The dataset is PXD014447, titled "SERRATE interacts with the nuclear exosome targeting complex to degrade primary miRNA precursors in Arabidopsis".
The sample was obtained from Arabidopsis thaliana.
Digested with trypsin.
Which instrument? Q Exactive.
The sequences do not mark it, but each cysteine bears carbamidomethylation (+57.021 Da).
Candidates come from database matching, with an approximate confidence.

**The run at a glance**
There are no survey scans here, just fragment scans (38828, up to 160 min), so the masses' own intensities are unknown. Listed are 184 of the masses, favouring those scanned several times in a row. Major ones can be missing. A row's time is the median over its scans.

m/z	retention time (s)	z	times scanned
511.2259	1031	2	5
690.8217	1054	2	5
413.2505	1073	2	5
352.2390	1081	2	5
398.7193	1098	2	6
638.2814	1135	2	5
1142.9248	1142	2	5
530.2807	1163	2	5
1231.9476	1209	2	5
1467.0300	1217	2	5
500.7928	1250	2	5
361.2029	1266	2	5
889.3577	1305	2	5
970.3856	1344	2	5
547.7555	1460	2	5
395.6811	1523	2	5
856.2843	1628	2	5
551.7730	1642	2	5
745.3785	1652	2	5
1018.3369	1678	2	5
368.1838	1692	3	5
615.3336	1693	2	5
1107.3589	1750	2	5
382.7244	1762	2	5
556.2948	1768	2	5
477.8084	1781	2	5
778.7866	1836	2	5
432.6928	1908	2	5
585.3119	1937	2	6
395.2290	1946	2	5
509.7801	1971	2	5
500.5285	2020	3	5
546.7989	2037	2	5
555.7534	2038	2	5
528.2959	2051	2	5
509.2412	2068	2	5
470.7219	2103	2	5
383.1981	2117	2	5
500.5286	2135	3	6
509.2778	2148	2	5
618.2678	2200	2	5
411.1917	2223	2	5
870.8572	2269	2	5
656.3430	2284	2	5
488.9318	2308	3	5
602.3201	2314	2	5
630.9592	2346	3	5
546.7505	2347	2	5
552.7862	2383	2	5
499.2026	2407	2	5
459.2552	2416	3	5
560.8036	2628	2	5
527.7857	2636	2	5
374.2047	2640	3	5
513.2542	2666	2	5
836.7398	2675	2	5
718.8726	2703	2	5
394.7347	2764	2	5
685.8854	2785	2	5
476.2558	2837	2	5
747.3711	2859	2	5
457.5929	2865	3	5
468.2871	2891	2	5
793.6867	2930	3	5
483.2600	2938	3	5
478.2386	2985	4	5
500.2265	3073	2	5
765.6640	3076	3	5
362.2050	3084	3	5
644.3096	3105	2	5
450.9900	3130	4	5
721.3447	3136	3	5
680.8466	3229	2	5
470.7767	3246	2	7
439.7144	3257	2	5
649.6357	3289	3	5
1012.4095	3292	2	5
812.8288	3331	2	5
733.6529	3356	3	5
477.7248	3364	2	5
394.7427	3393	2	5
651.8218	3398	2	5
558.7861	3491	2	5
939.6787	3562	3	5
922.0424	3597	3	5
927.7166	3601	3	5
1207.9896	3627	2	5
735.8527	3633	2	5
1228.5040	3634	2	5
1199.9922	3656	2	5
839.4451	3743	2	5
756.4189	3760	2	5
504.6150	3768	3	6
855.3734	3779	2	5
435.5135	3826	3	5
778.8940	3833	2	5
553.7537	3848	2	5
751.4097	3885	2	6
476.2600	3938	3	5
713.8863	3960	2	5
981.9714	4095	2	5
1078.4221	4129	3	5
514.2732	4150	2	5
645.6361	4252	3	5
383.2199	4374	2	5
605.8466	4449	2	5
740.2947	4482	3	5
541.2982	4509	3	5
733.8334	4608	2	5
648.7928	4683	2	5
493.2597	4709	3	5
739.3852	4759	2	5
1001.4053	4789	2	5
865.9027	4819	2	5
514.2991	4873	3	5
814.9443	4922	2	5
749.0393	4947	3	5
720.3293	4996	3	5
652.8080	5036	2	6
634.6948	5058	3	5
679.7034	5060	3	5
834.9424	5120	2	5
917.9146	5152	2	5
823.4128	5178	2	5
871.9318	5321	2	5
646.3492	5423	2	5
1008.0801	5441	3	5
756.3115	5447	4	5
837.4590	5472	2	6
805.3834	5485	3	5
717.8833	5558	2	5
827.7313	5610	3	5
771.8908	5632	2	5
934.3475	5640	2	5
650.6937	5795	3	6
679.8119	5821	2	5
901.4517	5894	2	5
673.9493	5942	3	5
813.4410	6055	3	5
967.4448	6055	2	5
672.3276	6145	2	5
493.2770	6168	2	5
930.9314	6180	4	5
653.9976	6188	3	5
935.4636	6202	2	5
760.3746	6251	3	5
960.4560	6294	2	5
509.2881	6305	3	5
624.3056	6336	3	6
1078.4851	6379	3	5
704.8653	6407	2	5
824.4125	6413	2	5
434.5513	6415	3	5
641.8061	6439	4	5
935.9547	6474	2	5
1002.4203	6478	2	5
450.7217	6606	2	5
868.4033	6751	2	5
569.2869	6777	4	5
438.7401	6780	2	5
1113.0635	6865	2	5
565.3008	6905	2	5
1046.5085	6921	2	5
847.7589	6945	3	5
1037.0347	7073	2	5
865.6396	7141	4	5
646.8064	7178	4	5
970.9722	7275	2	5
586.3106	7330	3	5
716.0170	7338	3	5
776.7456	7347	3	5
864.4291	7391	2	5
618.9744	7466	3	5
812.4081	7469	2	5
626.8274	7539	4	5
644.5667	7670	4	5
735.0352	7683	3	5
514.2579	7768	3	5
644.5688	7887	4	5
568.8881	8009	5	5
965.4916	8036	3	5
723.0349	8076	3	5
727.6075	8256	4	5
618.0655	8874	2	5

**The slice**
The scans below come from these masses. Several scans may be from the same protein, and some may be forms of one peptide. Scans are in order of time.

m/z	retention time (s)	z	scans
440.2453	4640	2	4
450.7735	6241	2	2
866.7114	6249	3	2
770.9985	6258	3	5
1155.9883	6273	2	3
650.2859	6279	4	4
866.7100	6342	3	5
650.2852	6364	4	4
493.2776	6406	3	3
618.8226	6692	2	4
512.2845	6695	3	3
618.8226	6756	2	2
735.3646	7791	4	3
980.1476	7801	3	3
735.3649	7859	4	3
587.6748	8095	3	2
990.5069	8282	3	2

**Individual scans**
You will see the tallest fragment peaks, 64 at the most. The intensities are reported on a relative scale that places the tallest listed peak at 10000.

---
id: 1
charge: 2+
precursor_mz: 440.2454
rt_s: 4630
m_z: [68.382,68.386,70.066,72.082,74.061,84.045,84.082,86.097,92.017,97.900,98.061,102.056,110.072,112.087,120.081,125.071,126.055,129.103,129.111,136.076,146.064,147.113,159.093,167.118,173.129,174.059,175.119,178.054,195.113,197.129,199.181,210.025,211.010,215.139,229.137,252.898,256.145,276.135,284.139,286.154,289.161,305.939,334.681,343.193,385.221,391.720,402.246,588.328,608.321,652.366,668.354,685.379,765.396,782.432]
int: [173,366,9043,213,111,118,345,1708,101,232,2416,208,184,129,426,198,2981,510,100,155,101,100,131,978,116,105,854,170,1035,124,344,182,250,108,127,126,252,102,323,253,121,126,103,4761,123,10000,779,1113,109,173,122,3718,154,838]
Assignments: y1 = 175.119 | y2 = 289.161 | y3 = 402.246 | y4 = 588.328 | y5 = 685.379 | y5^2 = 343.193 | y6 = 782.432 | y6^2 = 391.720 | b2 = 195.113 | y3-17 = 385.221 | y4-17^2 = 286.154 | y5-17 = 668.354 | y5-17^2 = 334.681 | a2 = 167.118 | int(PW-28) = 256.145 | int(PW) = 284.139 | int(PPWLN) = 608.321 | imm. P = 70.066 | imm. L/I = 86.097 | imm. R-17 = 112.087 | imm. W = 159.093
Possible peptides:
  PPPWLNR, 0.99
Protein: CCHC-type domain-containing protein (A0MEE9)

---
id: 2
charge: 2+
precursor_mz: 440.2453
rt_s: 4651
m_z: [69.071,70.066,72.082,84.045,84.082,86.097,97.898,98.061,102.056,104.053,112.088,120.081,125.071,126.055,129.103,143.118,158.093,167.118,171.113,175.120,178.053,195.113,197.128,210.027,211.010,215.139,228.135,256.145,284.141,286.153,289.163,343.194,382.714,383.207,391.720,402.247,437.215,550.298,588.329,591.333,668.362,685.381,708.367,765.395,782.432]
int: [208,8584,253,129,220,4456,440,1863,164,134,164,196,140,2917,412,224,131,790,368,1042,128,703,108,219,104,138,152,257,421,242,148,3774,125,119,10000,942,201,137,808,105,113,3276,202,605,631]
The same precursor as scan 1 and at about the same time. The peaks in common include that scan's y1, y2, y3, y4, y5, y5^2, y6 and y6^2.
Assignments: y1 = 175.120 | y2 = 289.163 | y3 = 402.247 | y4 = 588.329 | y5 = 685.381 | y5^2 = 343.194 | y6 = 782.432 | y6^2 = 391.720 | b2 = 195.113 | b5 = 591.333 | y1-17 = 158.093 | y4-17^2 = 286.153 | y6-17^2 = 383.207 | a2 = 167.118 | int(LN) = 228.135 | int(PW-28) = 256.145 | int(PW) = 284.141 | imm. P = 70.066 | imm. L/I = 86.097 | imm. R-17 = 112.088
Possible peptides:
  PPPWLNR, 0.99
Protein: CCHC-type domain-containing protein (A0MEE9)

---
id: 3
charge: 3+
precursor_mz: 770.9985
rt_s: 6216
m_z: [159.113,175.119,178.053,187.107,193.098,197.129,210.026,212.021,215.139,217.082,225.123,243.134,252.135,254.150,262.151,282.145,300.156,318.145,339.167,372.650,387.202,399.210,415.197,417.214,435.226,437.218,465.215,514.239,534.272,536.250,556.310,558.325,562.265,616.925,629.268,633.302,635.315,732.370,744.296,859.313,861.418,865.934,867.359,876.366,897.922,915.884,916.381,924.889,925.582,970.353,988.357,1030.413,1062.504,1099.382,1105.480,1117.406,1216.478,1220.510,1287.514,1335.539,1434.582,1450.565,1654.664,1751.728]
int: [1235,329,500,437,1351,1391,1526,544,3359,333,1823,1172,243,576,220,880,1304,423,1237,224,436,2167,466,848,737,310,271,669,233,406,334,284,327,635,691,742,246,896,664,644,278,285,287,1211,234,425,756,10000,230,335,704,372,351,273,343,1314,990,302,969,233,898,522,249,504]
Assignments: y1 = 175.119 | y2 = 262.151 | y3 = 399.210 | y4 = 514.239 | y5 = 629.268 | y6 = 744.296 | y6^2 = 372.650 | y7 = 859.313 | y8 = 988.357 | y9 = 1117.406 | y10 = 1216.478 | y11 = 1287.514 | y12 = 1434.582 | y14 = 1654.664 | y15 = 1751.728 | y15^2 = 876.366 | y16^2 = 924.889 | b2 = 243.134 | b3 = 300.156 | y8-18 = 970.353 | y9-18 = 1099.382 | y15-18^2 = 867.359 | y16-18^2 = 915.884 | y16-17^2 = 916.381 | b2-18 = 225.123 | b3-18 = 282.145 | a2 = 215.139 | int(PPG) = 252.135 | int(GYP) = 318.145 | int(GYPP) = 415.197 | int(PGYF) = 465.215 | int(PGYFA) = 536.250 | int(PPGYF) = 562.265 | int(PPGYFA) = 633.302
Possible peptides:
  EIGYPPGYFAVEEDDDDHSR, 0.99
Protein: CCHC-type domain-containing protein (A0MEE9)

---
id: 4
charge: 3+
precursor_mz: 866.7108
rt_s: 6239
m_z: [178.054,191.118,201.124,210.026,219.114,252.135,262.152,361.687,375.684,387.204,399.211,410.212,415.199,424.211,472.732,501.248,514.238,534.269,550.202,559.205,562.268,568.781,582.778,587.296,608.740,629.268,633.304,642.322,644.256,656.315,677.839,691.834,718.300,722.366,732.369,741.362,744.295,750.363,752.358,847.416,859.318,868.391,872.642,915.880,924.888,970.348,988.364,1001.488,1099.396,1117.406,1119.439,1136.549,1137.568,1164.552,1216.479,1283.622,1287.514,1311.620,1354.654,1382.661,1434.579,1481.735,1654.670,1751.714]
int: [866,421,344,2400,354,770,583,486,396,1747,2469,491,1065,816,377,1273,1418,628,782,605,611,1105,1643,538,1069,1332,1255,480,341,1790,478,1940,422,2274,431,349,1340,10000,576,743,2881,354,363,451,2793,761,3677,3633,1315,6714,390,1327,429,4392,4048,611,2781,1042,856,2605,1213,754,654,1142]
Relative to scan 3, this peptide measures about 287.14 Da heavier. Recurring here: that scan's y8, y9, y10, y11, y12, y14, y15 and y16^2. Shifted by that mass: scan 3's b3 to 587.296 (b5 here).
Assignments: y2 = 262.152 | y3 = 399.211 | y4 = 514.238 | y5 = 629.268 | y6 = 744.295 | y7 = 859.318 | y8 = 988.364 | y9 = 1117.406 | y9^2 = 559.205 | y10 = 1216.479 | y10^2 = 608.740 | y11 = 1287.514 | y11^2 = 644.256 | y12 = 1434.579 | y14 = 1654.670 | y15 = 1751.714 | y16^2 = 924.888 | b5 = 587.296 | b6 = 750.363 | b6^2 = 375.684 | b7 = 847.416 | b7^2 = 424.211 | b8^2 = 472.732 | b9 = 1001.488 | b9^2 = 501.248 | b10 = 1164.552 | b10^2 = 582.778 | b11 = 1311.620 | b11^2 = 656.315 | b12 = 1382.661 | b12^2 = 691.834 | b13 = 1481.735 | b13^2 = 741.362 | y8-18 = 970.348 | y9-18 = 1099.396 | y9-18^2 = 550.202 | y16-18^2 = 915.880 | b13-18^2 = 732.369 | a6 = 722.366 | a11 = 1283.622 | a12 = 1354.654 | int(FA-28) = 191.118 | int(FA) = 219.114 | int(PPG) = 252.135 | int(GYPP) = 415.199 | int(PPGYF) = 562.268 | int(PPGYFA) = 633.304
Possible peptides:
  MREIGYPPGYFAVEEDDDDHSR, 0.99
Protein: CCHC-type domain-containing protein (A0MEE9)

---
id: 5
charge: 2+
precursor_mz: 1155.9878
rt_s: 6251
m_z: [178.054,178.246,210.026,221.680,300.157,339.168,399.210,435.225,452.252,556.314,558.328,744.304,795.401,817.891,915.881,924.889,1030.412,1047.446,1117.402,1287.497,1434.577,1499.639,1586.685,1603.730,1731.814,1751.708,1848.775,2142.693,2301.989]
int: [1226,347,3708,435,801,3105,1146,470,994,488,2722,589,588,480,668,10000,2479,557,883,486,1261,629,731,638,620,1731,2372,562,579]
Same neutral mass as scan 3, in a different charge state. Shared peaks include scan 3's b3, y3, y6, y9, y11, y12, y15 and y16^2.
Assignments: y3 = 399.210 | y6 = 744.304 | y9 = 1117.402 | y11 = 1287.497 | y12 = 1434.577 | y15 = 1751.708 | y16 = 1848.775 | y16^2 = 924.889 | b3 = 300.157 | y16-18^2 = 915.881
Possible peptides:
  EIGYPPGYFAVEEDDDDHSR, 0.90
Protein: CCHC-type domain-containing protein (A0MEE9)

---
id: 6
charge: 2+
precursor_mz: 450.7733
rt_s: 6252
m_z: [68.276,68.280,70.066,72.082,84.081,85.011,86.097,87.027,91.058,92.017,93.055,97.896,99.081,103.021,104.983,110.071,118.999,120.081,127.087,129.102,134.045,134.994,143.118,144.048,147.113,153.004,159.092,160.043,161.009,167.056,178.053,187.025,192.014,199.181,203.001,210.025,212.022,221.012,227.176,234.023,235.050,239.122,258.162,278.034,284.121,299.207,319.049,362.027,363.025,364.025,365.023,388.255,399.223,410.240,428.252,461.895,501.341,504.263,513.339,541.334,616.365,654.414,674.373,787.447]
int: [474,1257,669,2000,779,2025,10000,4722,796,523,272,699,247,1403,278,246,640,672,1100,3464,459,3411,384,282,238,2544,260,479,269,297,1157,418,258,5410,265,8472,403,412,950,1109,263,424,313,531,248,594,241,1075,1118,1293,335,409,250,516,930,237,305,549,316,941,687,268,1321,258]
Assignments: y1 = 134.045 | y4 = 504.263 | y6 = 674.373 | y7 = 787.447 | b2 = 227.176 | b6 = 654.414 | a2 = 199.181 | int(GLK) = 299.207 | int(GLKE) = 428.252 | imm. K-17 = 84.081 | imm. L/I = 86.097
Possible peptides:
  LLGLKELD, 0.65
Protein: CCHC-type domain-containing protein (A0MEE9), if the peptide is right

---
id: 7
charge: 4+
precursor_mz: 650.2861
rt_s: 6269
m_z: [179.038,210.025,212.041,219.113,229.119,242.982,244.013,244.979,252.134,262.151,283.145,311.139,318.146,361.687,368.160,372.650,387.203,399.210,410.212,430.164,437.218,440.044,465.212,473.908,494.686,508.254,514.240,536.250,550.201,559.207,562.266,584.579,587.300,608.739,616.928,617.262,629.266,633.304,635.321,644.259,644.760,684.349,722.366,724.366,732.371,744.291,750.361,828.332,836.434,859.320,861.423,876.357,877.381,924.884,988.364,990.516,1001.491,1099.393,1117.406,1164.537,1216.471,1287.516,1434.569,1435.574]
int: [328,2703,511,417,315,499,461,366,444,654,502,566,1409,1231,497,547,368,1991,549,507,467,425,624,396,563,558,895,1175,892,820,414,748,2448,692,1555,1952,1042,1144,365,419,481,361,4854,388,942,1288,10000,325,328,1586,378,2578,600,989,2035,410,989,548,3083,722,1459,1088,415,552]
Same neutral mass as scan 4, at another charge. Shared peaks include scan 4's y9, y9^2, y10, y10^2, y11, y11^2, y12 and y16^2.
Assignments: y2 = 262.151 | y3 = 399.210 | y4 = 514.240 | y5 = 629.266 | y6 = 744.291 | y6^2 = 372.650 | y7 = 859.320 | y7^2 = 430.164 | y8 = 988.364 | y8^2 = 494.686 | y9 = 1117.406 | y9^2 = 559.207 | y10 = 1216.471 | y10^2 = 608.739 | y11 = 1287.516 | y11^2 = 644.259 | y12 = 1434.569 | y15^2 = 876.357 | y15^3 = 584.579 | y16^2 = 924.884 | y16^3 = 616.928 | b5 = 587.300 | b6 = 750.361 | b9 = 1001.491 | y9-18 = 1099.393 | y9-18^2 = 550.201 | b13-18^2 = 732.371 | a6 = 722.366 | int(FA) = 219.113 | int(VE) = 229.119 | int(PPG) = 252.134 | int(YF-28) = 283.145 | int(YF) = 311.139 | int(GYP) = 318.146 | int(GYF) = 368.160 | int(PGYF) = 465.212 | int(PGYFA) = 536.250 | int(PPGYF) = 562.266 | int(PPGYFA) = 633.304 | int(PGYFAV) = 635.321 | y16^3 13C = 617.262 | y11^2 13C = 644.760 | y12 13C = 1435.574
Possible peptides:
  MREIGYPPGYFAVEEDDDDHSR, 0.99
Protein: CCHC-type domain-containing protein (A0MEE9)

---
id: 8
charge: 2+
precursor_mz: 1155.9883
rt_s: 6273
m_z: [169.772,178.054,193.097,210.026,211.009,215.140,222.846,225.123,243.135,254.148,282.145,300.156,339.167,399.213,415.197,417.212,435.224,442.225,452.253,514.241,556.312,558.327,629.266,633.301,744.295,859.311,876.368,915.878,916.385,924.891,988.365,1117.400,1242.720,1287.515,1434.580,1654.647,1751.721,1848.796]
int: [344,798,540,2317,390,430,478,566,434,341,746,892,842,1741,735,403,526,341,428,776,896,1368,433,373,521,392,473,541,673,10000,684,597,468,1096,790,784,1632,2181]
Same precursor as scan 5 and at about the same time. The peaks in common include scan 5's y3, y6, y9, y11, y12, y15, y16 and y16^2.
Assignments: y3 = 399.213 | y4 = 514.241 | y5 = 629.266 | y6 = 744.295 | y7 = 859.311 | y8 = 988.365 | y9 = 1117.400 | y11 = 1287.515 | y12 = 1434.580 | y15 = 1751.721 | y15^2 = 876.368 | y16 = 1848.796 | y16^2 = 924.891 | b2 = 243.135 | b3 = 300.156 | y16-18^2 = 915.878 | y16-17^2 = 916.385 | b2-18 = 225.123 | b3-18 = 282.145 | a2 = 215.140 | int(GYPP) = 415.197 | int(PPGYFA) = 633.301
Possible peptides:
  EIGYPPGYFAVEEDDDDHSR, 0.99
Protein: CCHC-type domain-containing protein (A0MEE9)

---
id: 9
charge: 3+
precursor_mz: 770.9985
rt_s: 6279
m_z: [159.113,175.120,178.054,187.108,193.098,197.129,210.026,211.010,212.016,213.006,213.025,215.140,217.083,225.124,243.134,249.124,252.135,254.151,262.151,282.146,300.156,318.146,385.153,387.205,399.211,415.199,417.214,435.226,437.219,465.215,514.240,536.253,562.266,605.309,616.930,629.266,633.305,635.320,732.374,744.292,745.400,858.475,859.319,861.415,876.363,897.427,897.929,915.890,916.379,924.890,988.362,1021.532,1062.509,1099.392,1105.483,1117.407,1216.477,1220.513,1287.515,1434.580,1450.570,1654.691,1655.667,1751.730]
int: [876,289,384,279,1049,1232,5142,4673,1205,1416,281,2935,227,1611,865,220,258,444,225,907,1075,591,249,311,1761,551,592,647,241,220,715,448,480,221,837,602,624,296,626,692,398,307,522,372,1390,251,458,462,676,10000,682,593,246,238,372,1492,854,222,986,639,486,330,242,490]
Same precursor as scan 3. The peaks in common include that scan's y8, y9, y10, y11, y12, y15, y15^2 and y16^2.
Assignments: y1 = 175.120 | y2 = 262.151 | y3 = 399.211 | y4 = 514.240 | y5 = 629.266 | y6 = 744.292 | y7 = 859.319 | y8 = 988.362 | y9 = 1117.407 | y10 = 1216.477 | y11 = 1287.515 | y12 = 1434.580 | y15 = 1751.730 | y15^2 = 876.363 | y16^2 = 924.890 | b2 = 243.134 | b3 = 300.156 | y9-18 = 1099.392 | y16-18^2 = 915.890 | y16-17^2 = 916.379 | b2-18 = 225.124 | b3-18 = 282.146 | a2 = 215.140 | int(PPG) = 252.135 | int(GYP) = 318.146 | int(GYPP) = 415.199 | int(PGYF) = 465.215 | int(PGYFA) = 536.253 | int(PPGYF) = 562.266 | int(PPGYFA) = 633.305 | int(PGYFAV) = 635.320
Possible peptides:
  EIGYPPGYFAVEEDDDDHSR, 0.99
Protein: CCHC-type domain-containing protein (A0MEE9)

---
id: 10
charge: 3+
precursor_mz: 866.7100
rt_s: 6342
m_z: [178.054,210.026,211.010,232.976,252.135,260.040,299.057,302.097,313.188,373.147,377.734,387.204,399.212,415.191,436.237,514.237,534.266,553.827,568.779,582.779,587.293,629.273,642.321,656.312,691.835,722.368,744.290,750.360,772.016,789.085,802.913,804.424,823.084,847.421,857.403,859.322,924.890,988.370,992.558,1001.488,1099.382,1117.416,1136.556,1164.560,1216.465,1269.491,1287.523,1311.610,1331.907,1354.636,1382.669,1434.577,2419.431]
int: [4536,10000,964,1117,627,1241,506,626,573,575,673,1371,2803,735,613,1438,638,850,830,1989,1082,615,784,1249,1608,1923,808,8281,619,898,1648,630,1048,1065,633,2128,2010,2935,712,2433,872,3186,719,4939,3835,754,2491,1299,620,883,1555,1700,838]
Same precursor as scan 4, but 2 min later. Shared peaks include scan 4's y6, y7, y8, y9, y10, y11, y12 and y16^2.
Assignments: y3 = 399.212 | y4 = 514.237 | y5 = 629.273 | y6 = 744.290 | y7 = 859.322 | y8 = 988.370 | y9 = 1117.416 | y10 = 1216.465 | y11 = 1287.523 | y12 = 1434.577 | y16^2 = 924.890 | b5 = 587.293 | b6 = 750.360 | b7 = 847.421 | b9 = 1001.488 | b10 = 1164.560 | b10^2 = 582.779 | b11 = 1311.610 | b11^2 = 656.312 | b12 = 1382.669 | b12^2 = 691.835 | y9-18 = 1099.382 | y11-18 = 1269.491 | a6 = 722.368 | a10 = 1136.556 | int(PPG) = 252.135
Possible peptides:
  MREIGYPPGYFAVEEDDDDHSR, 0.99
Protein: CCHC-type domain-containing protein (A0MEE9)

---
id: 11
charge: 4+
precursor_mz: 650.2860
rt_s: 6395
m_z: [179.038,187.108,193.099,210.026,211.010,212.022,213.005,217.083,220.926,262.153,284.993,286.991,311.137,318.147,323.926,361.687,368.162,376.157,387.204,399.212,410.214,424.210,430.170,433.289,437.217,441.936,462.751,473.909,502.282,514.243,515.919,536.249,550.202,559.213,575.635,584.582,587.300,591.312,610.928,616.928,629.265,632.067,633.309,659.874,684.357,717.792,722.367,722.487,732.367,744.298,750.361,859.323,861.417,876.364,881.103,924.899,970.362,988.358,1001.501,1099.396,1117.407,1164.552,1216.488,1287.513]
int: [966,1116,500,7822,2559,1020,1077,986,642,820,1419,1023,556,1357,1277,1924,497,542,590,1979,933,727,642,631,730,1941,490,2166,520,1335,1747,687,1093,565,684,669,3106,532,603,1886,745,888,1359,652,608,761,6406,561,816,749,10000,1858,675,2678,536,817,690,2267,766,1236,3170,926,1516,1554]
Same precursor as scan 7, but 2 min later. The peaks in common include scan 7's y9, y9^2, y10, y11, y15^2, y15^3, y16^2 and y16^3.
Assignments: y2 = 262.153 | y3 = 399.212 | y4 = 514.243 | y5 = 629.265 | y6 = 744.298 | y7 = 859.323 | y7^2 = 430.170 | y8 = 988.358 | y9 = 1117.407 | y9^2 = 559.213 | y10 = 1216.488 | y11 = 1287.513 | y12^2 = 717.792 | y15^2 = 876.364 | y15^3 = 584.582 | y16^2 = 924.899 | y16^3 = 616.928 | b5 = 587.300 | b6 = 750.361 | b7^2 = 424.210 | b9 = 1001.501 | b10 = 1164.552 | y8-18 = 970.362 | y9-18 = 1099.396 | y9-18^2 = 550.202 | b13-18^2 = 732.367 | b15-18^2 = 861.417 | a6 = 722.367 | int(GYP) = 318.147 | int(GYF) = 368.162 | int(PPGYFA) = 633.309
Possible peptides:
  MREIGYPPGYFAVEEDDDDHSR, 0.99
Protein: CCHC-type domain-containing protein (A0MEE9)

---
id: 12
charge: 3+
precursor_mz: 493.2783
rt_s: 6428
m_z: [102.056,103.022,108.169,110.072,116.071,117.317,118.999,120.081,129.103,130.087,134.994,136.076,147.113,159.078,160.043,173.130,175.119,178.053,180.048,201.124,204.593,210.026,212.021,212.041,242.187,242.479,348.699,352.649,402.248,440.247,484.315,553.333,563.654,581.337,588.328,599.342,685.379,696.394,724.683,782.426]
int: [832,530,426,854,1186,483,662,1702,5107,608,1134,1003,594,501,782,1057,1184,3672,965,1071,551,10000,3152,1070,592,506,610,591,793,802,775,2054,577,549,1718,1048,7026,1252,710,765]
Relative to scan 1, the neutral mass is about 598.34 Da heavier. The peaks in common include that scan's y1, y3, y4, y5 and y6.
Assignments: y1 = 175.119 | y3 = 402.248 | y4 = 588.328 | y5 = 685.379 | y6 = 782.426 | y7^2 = 440.247 | b2 = 242.187 | b4 = 484.315 | b5 = 599.342 | b6 = 696.394 | b6^2 = 348.699 | b5-18 = 581.337 | imm. E = 102.056
Possible peptides:
  LKELDPPPWLNR, 0.99
Protein: CCHC-type domain-containing protein (A0MEE9)

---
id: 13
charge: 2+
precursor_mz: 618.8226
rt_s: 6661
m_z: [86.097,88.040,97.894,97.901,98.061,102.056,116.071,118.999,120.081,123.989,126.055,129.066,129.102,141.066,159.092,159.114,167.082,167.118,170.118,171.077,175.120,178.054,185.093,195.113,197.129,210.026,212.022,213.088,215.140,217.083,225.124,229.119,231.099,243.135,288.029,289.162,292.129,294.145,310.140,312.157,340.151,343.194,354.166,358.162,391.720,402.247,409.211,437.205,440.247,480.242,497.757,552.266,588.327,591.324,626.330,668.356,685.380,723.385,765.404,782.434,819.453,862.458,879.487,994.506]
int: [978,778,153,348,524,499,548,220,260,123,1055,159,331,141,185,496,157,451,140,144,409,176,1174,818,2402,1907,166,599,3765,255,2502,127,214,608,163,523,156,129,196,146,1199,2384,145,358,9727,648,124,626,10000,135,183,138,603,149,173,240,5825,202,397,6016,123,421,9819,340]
Relative to scan 12, this peptide measures about 241.18 Da lighter. The peaks in common include scan 12's y1, y3, y4, y5, y6 and y7^2. Moved by the same mass: scan 12's b4 to 243.135 (b2 here), b5 to 358.162 (b3 here).
Assignments: y1 = 175.120 | y2 = 289.162 | y3 = 402.247 | y4 = 588.327 | y5 = 685.380 | y5^2 = 343.194 | y6 = 782.434 | y6^2 = 391.720 | y7 = 879.487 | y7^2 = 440.247 | y8 = 994.506 | y8^2 = 497.757 | b2 = 243.135 | b3 = 358.162 | b5 = 552.266 | y5-17 = 668.356 | y6-17 = 765.404 | y7-17 = 862.458 | b2-18 = 225.124 | b3-18 = 340.151 | b4-18 = 437.205 | a1 = 102.056 | a2 = 215.140 | int(PP-28) = 167.118 | int(DP-28) = 185.093 | int(PP) = 195.113 | int(DP) = 213.088 | int(LD) = 229.119 | int(DPP) = 310.140 | imm. L/I = 86.097 | imm. D = 88.040 | imm. W = 159.092
Possible peptides:
  ELDPPPWLNR, 0.99
Protein: CCHC-type domain-containing protein (A0MEE9)

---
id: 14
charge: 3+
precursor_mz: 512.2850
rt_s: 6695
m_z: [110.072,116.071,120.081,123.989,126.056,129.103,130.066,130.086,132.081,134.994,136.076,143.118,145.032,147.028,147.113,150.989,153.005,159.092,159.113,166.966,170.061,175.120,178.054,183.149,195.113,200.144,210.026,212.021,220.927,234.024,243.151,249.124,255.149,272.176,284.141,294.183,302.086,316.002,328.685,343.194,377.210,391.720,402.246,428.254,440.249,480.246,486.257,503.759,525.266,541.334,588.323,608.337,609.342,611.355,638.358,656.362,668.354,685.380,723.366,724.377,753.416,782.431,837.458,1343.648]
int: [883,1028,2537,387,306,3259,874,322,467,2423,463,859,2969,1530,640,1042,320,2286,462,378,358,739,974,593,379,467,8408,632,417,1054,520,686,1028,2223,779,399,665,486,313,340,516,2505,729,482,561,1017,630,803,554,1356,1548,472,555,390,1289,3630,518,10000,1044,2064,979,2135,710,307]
Against scan 12, this peptide measures about 57.02 Da heavier. Recurring here: that scan's y1, y3, y4, y5, y6 and y7^2. Moved by the same mass, divided by the ion's charge: that scan's b4 to 541.334 (b5 here), b5 to 656.362 (b6 here), b6 to 753.416 (b7 here), b6^2 to 377.210 (b7^2 here).
Assignments: y1 = 175.120 | y3 = 402.246 | y4 = 588.323 | y5 = 685.380 | y5^2 = 343.194 | y6 = 782.431 | y6^2 = 391.720 | y7^2 = 440.249 | b4 = 428.254 | b5 = 541.334 | b6 = 656.362 | b6^2 = 328.685 | b7 = 753.416 | b7^2 = 377.210 | y5-17 = 668.354 | b6-18 = 638.358 | a2 = 143.118 | int(KELD) = 486.257 | imm. W = 159.092
Possible peptides:
  GLKELDPPPWLNR, 0.99
Protein: CCHC-type domain-containing protein (A0MEE9)

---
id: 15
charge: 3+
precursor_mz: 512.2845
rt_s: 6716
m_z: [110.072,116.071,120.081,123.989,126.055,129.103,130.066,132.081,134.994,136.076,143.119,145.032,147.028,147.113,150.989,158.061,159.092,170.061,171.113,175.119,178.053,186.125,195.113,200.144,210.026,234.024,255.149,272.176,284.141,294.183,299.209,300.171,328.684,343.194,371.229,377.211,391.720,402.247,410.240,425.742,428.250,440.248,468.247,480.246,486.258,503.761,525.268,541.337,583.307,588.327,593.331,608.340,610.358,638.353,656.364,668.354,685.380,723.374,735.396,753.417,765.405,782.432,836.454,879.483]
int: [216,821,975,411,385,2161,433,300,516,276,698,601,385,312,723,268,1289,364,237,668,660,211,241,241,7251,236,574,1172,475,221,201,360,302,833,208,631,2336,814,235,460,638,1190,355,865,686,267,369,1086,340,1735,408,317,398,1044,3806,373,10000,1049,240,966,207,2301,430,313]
Same precursor as scan 14 and at about the same time. The peaks in common include scan 14's y1, y3, y4, y5, y5^2, y6, y6^2 and y7^2.
Assignments: y1 = 175.119 | y3 = 402.247 | y4 = 588.327 | y5 = 685.380 | y5^2 = 343.194 | y6 = 782.432 | y6^2 = 391.720 | y7 = 879.483 | y7^2 = 440.248 | b2 = 171.113 | b3 = 299.209 | b4 = 428.250 | b5 = 541.337 | b6 = 656.364 | b6^2 = 328.684 | b7 = 753.417 | b7^2 = 377.211 | b8^2 = 425.742 | y5-17 = 668.354 | y6-17 = 765.405 | b4-18 = 410.240 | b6-18 = 638.353 | a2 = 143.119 | int(PP) = 195.113 | int(WL-28) = 272.176 | int(PW) = 284.141 | int(WL) = 300.171 | int(LKE) = 371.229 | int(KELD) = 486.258 | imm. W = 159.092
Possible peptides:
  GLKELDPPPWLNR, 0.99
Protein: CCHC-type domain-containing protein (A0MEE9)

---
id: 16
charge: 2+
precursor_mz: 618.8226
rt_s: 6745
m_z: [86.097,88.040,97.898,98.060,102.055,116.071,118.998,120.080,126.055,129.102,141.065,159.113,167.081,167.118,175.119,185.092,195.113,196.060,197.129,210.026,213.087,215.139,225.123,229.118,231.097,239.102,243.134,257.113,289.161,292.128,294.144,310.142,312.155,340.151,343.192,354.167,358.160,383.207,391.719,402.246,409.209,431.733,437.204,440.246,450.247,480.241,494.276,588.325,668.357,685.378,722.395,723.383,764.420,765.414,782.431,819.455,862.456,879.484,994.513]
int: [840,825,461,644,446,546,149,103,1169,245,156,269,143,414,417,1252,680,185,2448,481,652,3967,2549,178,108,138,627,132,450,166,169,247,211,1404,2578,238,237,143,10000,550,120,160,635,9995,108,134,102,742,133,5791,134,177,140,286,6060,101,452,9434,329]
The same precursor as scan 13. Recurring here: scan 13's y4, y5, y5^2, y6, y6^2, y7, y7^2 and y8.
Assignments: y1 = 175.119 | y2 = 289.161 | y3 = 402.246 | y4 = 588.325 | y5 = 685.378 | y5^2 = 343.192 | y6 = 782.431 | y6^2 = 391.719 | y7 = 879.484 | y7^2 = 440.246 | y8 = 994.513 | b2 = 243.134 | b3 = 358.160 | y5-17 = 668.357 | y6-17^2 = 383.207 | y7-17 = 862.456 | y7-17^2 = 431.733 | b2-18 = 225.123 | b3-18 = 340.151 | b4-18 = 437.204 | a1 = 102.055 | a2 = 215.139 | int(PP-28) = 167.118 | int(DP-28) = 185.092 | int(PP) = 195.113 | int(DP) = 213.087 | int(LD) = 229.118 | int(DPP) = 310.142 | int(PPWL) = 494.276 | imm. L/I = 86.097 | imm. D = 88.040
Possible peptides:
  ELDPPPWLNR, 0.99
Protein: CCHC-type domain-containing protein (A0MEE9)

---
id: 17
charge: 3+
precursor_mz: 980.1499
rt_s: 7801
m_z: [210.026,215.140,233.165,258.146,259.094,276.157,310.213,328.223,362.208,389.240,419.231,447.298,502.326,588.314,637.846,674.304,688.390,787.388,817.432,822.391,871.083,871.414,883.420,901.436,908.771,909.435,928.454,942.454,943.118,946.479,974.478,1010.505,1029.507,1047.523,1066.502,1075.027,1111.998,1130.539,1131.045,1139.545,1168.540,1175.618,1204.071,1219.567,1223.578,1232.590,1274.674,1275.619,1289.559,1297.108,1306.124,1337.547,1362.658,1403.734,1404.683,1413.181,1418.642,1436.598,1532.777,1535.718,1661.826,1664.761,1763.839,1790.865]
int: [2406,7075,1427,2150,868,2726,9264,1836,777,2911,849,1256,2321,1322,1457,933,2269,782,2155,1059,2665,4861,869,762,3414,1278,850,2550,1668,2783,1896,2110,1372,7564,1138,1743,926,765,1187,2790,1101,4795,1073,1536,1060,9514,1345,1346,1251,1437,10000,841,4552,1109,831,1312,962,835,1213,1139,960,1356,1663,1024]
Assignments: y2 = 276.157 | y3 = 389.240 | y4 = 502.326 | y6 = 688.390 | y7 = 817.432 | y8 = 946.479 | y9 = 1047.523 | y10 = 1175.618 | y10^2 = 588.314 | y11^2 = 637.846 | y12 = 1403.734 | y13 = 1532.777 | y14 = 1661.826 | y15 = 1790.865 | y17^2 = 1010.505 | y18^2 = 1075.027 | y19^2 = 1139.545 | y20^2 = 1204.071 | y21^2 = 1232.590 | y22^2 = 1306.124 | y22^3 = 871.083 | y23^2 = 1362.658 | y23^3 = 908.771 | y24^2 = 1413.181 | y24^3 = 942.454 | b2 = 215.140 | b3 = 328.223 | b13 = 1535.718 | b14 = 1664.761 | b15 = 1763.839 | b22^2 = 1275.619 | y2-18 = 258.146 | y9-18 = 1029.507 | y19-18^2 = 1130.539 | y19-17^2 = 1131.045 | y21-18^2 = 1223.578 | y22-18^2 = 1297.108 | y24-17^2 = 1404.683 | b3-18 = 310.213 | b8-18 = 901.436 | precursor-17^3 = 974.478 | int(EE) = 259.094 | int(TIF) = 362.208 | int(TIFG) = 419.231 | y22^3 13C = 871.414
Possible peptides:
  ITIFGEEETKEEEEVKTEEGEILEK, 0.99
Protein: CCHC-type domain-containing protein (A0MEE9)

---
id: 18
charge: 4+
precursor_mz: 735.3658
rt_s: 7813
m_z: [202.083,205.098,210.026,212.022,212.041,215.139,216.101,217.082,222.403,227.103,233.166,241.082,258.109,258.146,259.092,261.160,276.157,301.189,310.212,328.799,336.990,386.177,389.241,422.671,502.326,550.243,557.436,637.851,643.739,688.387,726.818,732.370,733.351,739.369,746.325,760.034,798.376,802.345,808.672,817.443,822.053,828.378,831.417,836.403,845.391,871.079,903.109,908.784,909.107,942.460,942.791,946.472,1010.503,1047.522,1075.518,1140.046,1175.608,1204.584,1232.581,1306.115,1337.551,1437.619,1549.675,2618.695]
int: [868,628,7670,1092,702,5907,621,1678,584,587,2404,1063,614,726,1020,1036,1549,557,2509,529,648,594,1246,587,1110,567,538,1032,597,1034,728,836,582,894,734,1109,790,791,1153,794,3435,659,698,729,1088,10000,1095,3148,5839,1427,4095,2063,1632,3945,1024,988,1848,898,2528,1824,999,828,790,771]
The same neutral mass as scan 17, in a different charge state and at about the same time. Recurring here: that scan's y10, y11^2, y17^2, y21^2, y22^2, y22^3, y23^3 and y24^3.
Assignments: y2 = 276.157 | y3 = 389.241 | y4 = 502.326 | y6 = 688.387 | y7 = 817.443 | y8 = 946.472 | y9 = 1047.522 | y10 = 1175.608 | y11^2 = 637.851 | y14^2 = 831.417 | y17^2 = 1010.503 | y19^3 = 760.034 | y21^2 = 1232.581 | y21^3 = 822.053 | y22^2 = 1306.115 | y22^3 = 871.079 | y23^3 = 908.784 | y24^3 = 942.460 | b2 = 215.139 | y2-18 = 258.146 | b3-18 = 310.212 | int(FG) = 205.098 | int(IF-28) = 233.166 | int(EE-18) = 241.082 | int(EE) = 259.092 | int(IF) = 261.160 | y24^3 13C = 942.791
Possible peptides:
  ITIFGEEETKEEEEVKTEEGEILEK, 0.99
Protein: CCHC-type domain-containing protein (A0MEE9)

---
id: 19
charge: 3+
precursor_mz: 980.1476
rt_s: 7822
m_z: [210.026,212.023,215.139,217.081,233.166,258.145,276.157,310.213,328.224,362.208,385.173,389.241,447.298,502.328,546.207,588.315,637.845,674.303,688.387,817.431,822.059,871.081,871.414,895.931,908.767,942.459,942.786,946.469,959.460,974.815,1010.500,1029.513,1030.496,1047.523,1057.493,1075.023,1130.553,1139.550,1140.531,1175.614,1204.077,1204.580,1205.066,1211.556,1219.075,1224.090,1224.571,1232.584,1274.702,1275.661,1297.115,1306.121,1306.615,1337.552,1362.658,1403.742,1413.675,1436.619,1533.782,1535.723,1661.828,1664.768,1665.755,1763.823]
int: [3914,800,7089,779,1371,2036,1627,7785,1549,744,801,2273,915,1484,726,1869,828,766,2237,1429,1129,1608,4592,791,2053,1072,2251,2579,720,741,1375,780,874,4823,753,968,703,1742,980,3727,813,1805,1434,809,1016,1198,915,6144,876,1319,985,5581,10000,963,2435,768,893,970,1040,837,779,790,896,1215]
The same precursor as scan 17 and at about the same time. Recurring here: that scan's y18^2, y19^2, y20^2, y21^2, y22^2, y22^3, y23^2 and y24^3.
Assignments: y2 = 276.157 | y3 = 389.241 | y4 = 502.328 | y6 = 688.387 | y7 = 817.431 | y8 = 946.469 | y9 = 1047.523 | y10 = 1175.614 | y10^2 = 588.315 | y11 = 1274.702 | y11^2 = 637.845 | y12 = 1403.742 | y14 = 1661.828 | y15^2 = 895.931 | y17^2 = 1010.500 | y18^2 = 1075.023 | y19^2 = 1139.550 | y20^2 = 1204.077 | y21^2 = 1232.584 | y22^2 = 1306.121 | y22^3 = 871.081 | y23^2 = 1362.658 | y24^3 = 942.459 | b2 = 215.139 | b3 = 328.224 | b13 = 1535.723 | b14 = 1664.768 | b15 = 1763.823 | b21^2 = 1219.075 | y2-18 = 258.145 | y9-18 = 1029.513 | y9-17 = 1030.496 | y22-18^2 = 1297.115 | b3-18 = 310.213 | b10-18 = 1130.553 | int(TIF) = 362.208 | y22^3 13C = 871.414 | y24^3 13C = 942.786 | y20^2 13C = 1204.580 | y22^2 13C = 1306.615
Possible peptides:
  ITIFGEEETKEEEEVKTEEGEILEK, 0.99
Protein: CCHC-type domain-containing protein (A0MEE9)

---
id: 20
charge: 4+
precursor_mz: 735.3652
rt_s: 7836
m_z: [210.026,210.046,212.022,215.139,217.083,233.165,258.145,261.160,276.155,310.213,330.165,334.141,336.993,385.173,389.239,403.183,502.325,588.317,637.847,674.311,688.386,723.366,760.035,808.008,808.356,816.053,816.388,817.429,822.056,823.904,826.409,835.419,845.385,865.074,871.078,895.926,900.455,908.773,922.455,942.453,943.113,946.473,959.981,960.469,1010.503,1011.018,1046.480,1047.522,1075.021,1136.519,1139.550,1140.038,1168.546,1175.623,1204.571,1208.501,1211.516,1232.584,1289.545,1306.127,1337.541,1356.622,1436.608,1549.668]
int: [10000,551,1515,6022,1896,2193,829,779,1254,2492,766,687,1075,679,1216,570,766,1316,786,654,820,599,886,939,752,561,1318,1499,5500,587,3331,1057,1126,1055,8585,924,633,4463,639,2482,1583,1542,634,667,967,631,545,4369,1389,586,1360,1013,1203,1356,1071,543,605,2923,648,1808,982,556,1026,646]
Same precursor as scan 18 and at about the same time. Recurring here: that scan's y17^2, y19^3, y21^2, y21^3, y22^2, y22^3, y23^3 and y24^3.
Assignments: y2 = 276.155 | y3 = 389.239 | y4 = 502.325 | y6 = 688.386 | y7 = 817.429 | y8 = 946.473 | y9 = 1047.522 | y10 = 1175.623 | y10^2 = 588.317 | y11^2 = 637.847 | y15^2 = 895.926 | y16^2 = 959.981 | y17^2 = 1010.503 | y18^2 = 1075.021 | y19^2 = 1139.550 | y19^3 = 760.035 | y21^2 = 1232.584 | y21^3 = 822.056 | y22^2 = 1306.127 | y22^3 = 871.078 | y23^3 = 908.773 | y24^3 = 942.453 | b2 = 215.139 | y2-18 = 258.145 | b3-18 = 310.213 | int(IF-28) = 233.165 | int(IF) = 261.160 | int(FGE) = 334.141
Possible peptides:
  ITIFGEEETKEEEEVKTEEGEILEK, 0.99
Protein: CCHC-type domain-containing protein (A0MEE9)

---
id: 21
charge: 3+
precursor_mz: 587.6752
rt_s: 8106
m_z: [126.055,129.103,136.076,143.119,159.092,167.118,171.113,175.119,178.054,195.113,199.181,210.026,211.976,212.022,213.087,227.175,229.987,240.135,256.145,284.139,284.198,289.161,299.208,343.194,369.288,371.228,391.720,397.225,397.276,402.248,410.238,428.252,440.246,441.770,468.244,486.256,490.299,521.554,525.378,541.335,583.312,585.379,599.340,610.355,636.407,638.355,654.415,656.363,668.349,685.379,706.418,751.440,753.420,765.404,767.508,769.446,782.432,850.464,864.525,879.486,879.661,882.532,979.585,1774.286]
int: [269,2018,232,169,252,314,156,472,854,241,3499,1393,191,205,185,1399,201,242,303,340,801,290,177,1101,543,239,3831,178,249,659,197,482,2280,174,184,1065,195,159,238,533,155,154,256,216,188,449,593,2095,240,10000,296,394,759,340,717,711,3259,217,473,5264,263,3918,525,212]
Compared with scan 14, this peptide measures about 226.17 Da heavier. Shared peaks include that scan's y1, y3, y5, y5^2, y6, y6^2 and y7^2. Shifted by that mass, divided by the ion's charge: that scan's b4 to 654.415 (b6 here), b5 to 767.508 (b7 here), b6 to 882.532 (b8 here), b6^2 to 441.770 (b8^2 here), b7 to 979.585 (b9 here).
Assignments: y1 = 175.119 | y2 = 289.161 | y3 = 402.248 | y5 = 685.379 | y5^2 = 343.194 | y6 = 782.432 | y6^2 = 391.720 | y7 = 879.486 | y7^2 = 440.246 | b2 = 227.175 | b3 = 284.198 | b5 = 525.378 | b6 = 654.415 | b7 = 767.508 | b8 = 882.532 | b8^2 = 441.770 | b9 = 979.585 | b9^2 = 490.299 | y5-17 = 668.349 | y6-17 = 765.404 | b6-18 = 636.407 | b8-18 = 864.525 | a2 = 199.181 | int(LG-28) = 143.119 | int(PP-28) = 167.118 | int(LG) = 171.113 | int(PP) = 195.113 | int(DP) = 213.087 | int(PW-28) = 256.145 | int(PW) = 284.139 | int(GLK) = 299.208 | int(LKE) = 371.228 | int(PWL) = 397.225 | int(GLKE) = 428.252 | int(KELD) = 486.256 | imm. W = 159.092
Possible peptides:
  LLGLKELDPPPWLNR, 0.99
Protein: CCHC-type domain-containing protein (A0MEE9)

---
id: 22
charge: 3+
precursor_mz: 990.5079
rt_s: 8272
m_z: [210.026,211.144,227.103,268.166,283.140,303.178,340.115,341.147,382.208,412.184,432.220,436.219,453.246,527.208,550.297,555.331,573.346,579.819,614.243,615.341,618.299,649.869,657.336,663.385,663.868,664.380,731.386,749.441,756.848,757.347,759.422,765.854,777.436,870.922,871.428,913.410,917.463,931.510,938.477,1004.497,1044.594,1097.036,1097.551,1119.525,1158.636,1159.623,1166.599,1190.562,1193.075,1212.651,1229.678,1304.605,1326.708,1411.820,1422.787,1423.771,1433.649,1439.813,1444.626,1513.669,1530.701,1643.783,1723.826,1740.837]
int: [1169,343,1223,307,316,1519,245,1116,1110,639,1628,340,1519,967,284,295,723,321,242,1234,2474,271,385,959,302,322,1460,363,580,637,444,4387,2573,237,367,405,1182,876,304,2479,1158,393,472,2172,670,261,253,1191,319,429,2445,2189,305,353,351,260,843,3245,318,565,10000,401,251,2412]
Assignments: y2 = 303.178 | y3 = 432.220 | y4 = 618.299 | y5 = 731.386 | y6 = 917.463 | y7 = 1004.497 | y8 = 1119.525 | y9 = 1190.562 | y10 = 1304.605 | y11 = 1433.649 | y12 = 1530.701 | y12^2 = 765.854 | y13 = 1643.783 | y14 = 1740.837 | y14^2 = 870.922 | y19^2 = 1097.036 | b5 = 573.346 | b7 = 777.436 | b9 = 931.510 | b10 = 1044.594 | b11 = 1158.636 | b11^2 = 579.819 | b12 = 1229.678 | b12^2 = 615.341 | b13^2 = 663.868 | b14 = 1439.813 | y12-17 = 1513.669 | y12-18^2 = 756.848 | y12-17^2 = 757.347 | y14-17 = 1723.826 | b5-18 = 555.331 | b7-18 = 759.422 | b12-17 = 1212.651 | b14-17 = 1422.787 | a7 = 749.441 | a14 = 1411.820 | int(PI) = 211.144 | int(PE) = 227.103 | int(PGI) = 268.166 | int(NAP) = 283.140 | int(PEN) = 341.147 | int(PGIN) = 382.208 | int(PENA) = 412.184 | int(PGINA) = 453.246 | int(PENAD) = 527.208 | int(PGINAP) = 550.297 | int(PENADS) = 614.243 | y14^2 13C = 871.428
Possible peptides:
  KIMTVGFPGINAPIPENADSWLWEQR, 0.99
Protein: CCHC-type domain-containing protein (A0MEE9)

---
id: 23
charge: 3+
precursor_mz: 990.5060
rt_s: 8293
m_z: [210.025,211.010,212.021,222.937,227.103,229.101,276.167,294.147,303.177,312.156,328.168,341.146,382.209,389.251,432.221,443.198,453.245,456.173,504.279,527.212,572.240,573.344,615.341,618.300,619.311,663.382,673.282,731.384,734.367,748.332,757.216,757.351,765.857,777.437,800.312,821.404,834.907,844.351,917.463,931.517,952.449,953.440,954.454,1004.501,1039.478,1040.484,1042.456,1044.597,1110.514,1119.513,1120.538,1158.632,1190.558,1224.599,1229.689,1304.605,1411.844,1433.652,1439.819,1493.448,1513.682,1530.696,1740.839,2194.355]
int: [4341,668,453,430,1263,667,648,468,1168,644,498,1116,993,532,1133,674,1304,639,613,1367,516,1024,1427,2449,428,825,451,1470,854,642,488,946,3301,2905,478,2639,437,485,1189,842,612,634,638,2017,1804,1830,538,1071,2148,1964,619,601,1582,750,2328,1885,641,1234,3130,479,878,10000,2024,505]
The same precursor as scan 22 and at about the same time. Shared peaks include scan 22's y7, y8, y9, y10, y11, y12, y12^2 and y14.
Assignments: y2 = 303.177 | y3 = 432.221 | y4 = 618.300 | y5 = 731.384 | y6 = 917.463 | y7 = 1004.501 | y8 = 1119.513 | y9 = 1190.558 | y10 = 1304.605 | y11 = 1433.652 | y12 = 1530.696 | y12^2 = 765.857 | y14 = 1740.839 | b5 = 573.344 | b7 = 777.437 | b9 = 931.517 | b10 = 1044.597 | b11 = 1158.632 | b12 = 1229.689 | b12^2 = 615.341 | b14 = 1439.819 | y12-17 = 1513.682 | y12-17^2 = 757.351 | y16-18^2 = 954.454 | int(PE) = 227.103 | int(PEN) = 341.146 | int(PGIN) = 382.209 | int(PGINA) = 453.245 | int(PENAD) = 527.212
Possible peptides:
  KIMTVGFPGINAPIPENADSWLWEQR, 0.99
Protein: CCHC-type domain-containing protein (A0MEE9)

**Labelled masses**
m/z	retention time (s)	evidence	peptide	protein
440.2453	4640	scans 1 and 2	PPPWLNR	CCHC-type domain-containing protein (A0MEE9)
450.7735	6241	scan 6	LLGLKELD (uncertain)	CCHC-type domain-containing protein (A0MEE9), if the peptide is right
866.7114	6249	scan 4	MREIGYPPGYFAVEEDDDDHSR	CCHC-type domain-containing protein (A0MEE9)
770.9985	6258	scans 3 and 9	EIGYPPGYFAVEEDDDDHSR	CCHC-type domain-containing protein (A0MEE9)
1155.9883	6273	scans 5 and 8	EIGYPPGYFAVEEDDDDHSR	CCHC-type domain-containing protein (A0MEE9)
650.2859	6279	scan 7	MREIGYPPGYFAVEEDDDDHSR	CCHC-type domain-containing protein (A0MEE9)
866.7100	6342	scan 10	MREIGYPPGYFAVEEDDDDHSR	CCHC-type domain-containing protein (A0MEE9)
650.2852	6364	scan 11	MREIGYPPGYFAVEEDDDDHSR	CCHC-type domain-containing protein (A0MEE9)
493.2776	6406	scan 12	LKELDPPPWLNR	CCHC-type domain-containing protein (A0MEE9)
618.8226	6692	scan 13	ELDPPPWLNR	CCHC-type domain-containing protein (A0MEE9)
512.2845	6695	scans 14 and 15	GLKELDPPPWLNR	CCHC-type domain-containing protein (A0MEE9)
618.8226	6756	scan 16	ELDPPPWLNR	CCHC-type domain-containing protein (A0MEE9)
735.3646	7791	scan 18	ITIFGEEETKEEEEVKTEEGEILEK	CCHC-type domain-containing protein (A0MEE9)
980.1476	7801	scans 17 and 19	ITIFGEEETKEEEEVKTEEGEILEK	CCHC-type domain-containing protein (A0MEE9)
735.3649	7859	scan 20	ITIFGEEETKEEEEVKTEEGEILEK	CCHC-type domain-containing protein (A0MEE9)
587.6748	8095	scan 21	LLGLKELDPPPWLNR	CCHC-type domain-containing protein (A0MEE9)
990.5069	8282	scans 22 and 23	KIMTVGFPGINAPIPENADSWLWEQR	CCHC-type domain-containing protein (A0MEE9)

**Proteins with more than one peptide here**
- Scans 1, 2, 3, 4, 5, 7, 8, 9, 10, 11, 12, 13, 14, 15, 16, 17, 18, 19, 20, 21, 22 and 23: 9 peptides of CCHC-type domain-containing protein (A0MEE9). These scans cover residues 267-328 and 336-361 of its 406 residues. Scan 6 may belong here too.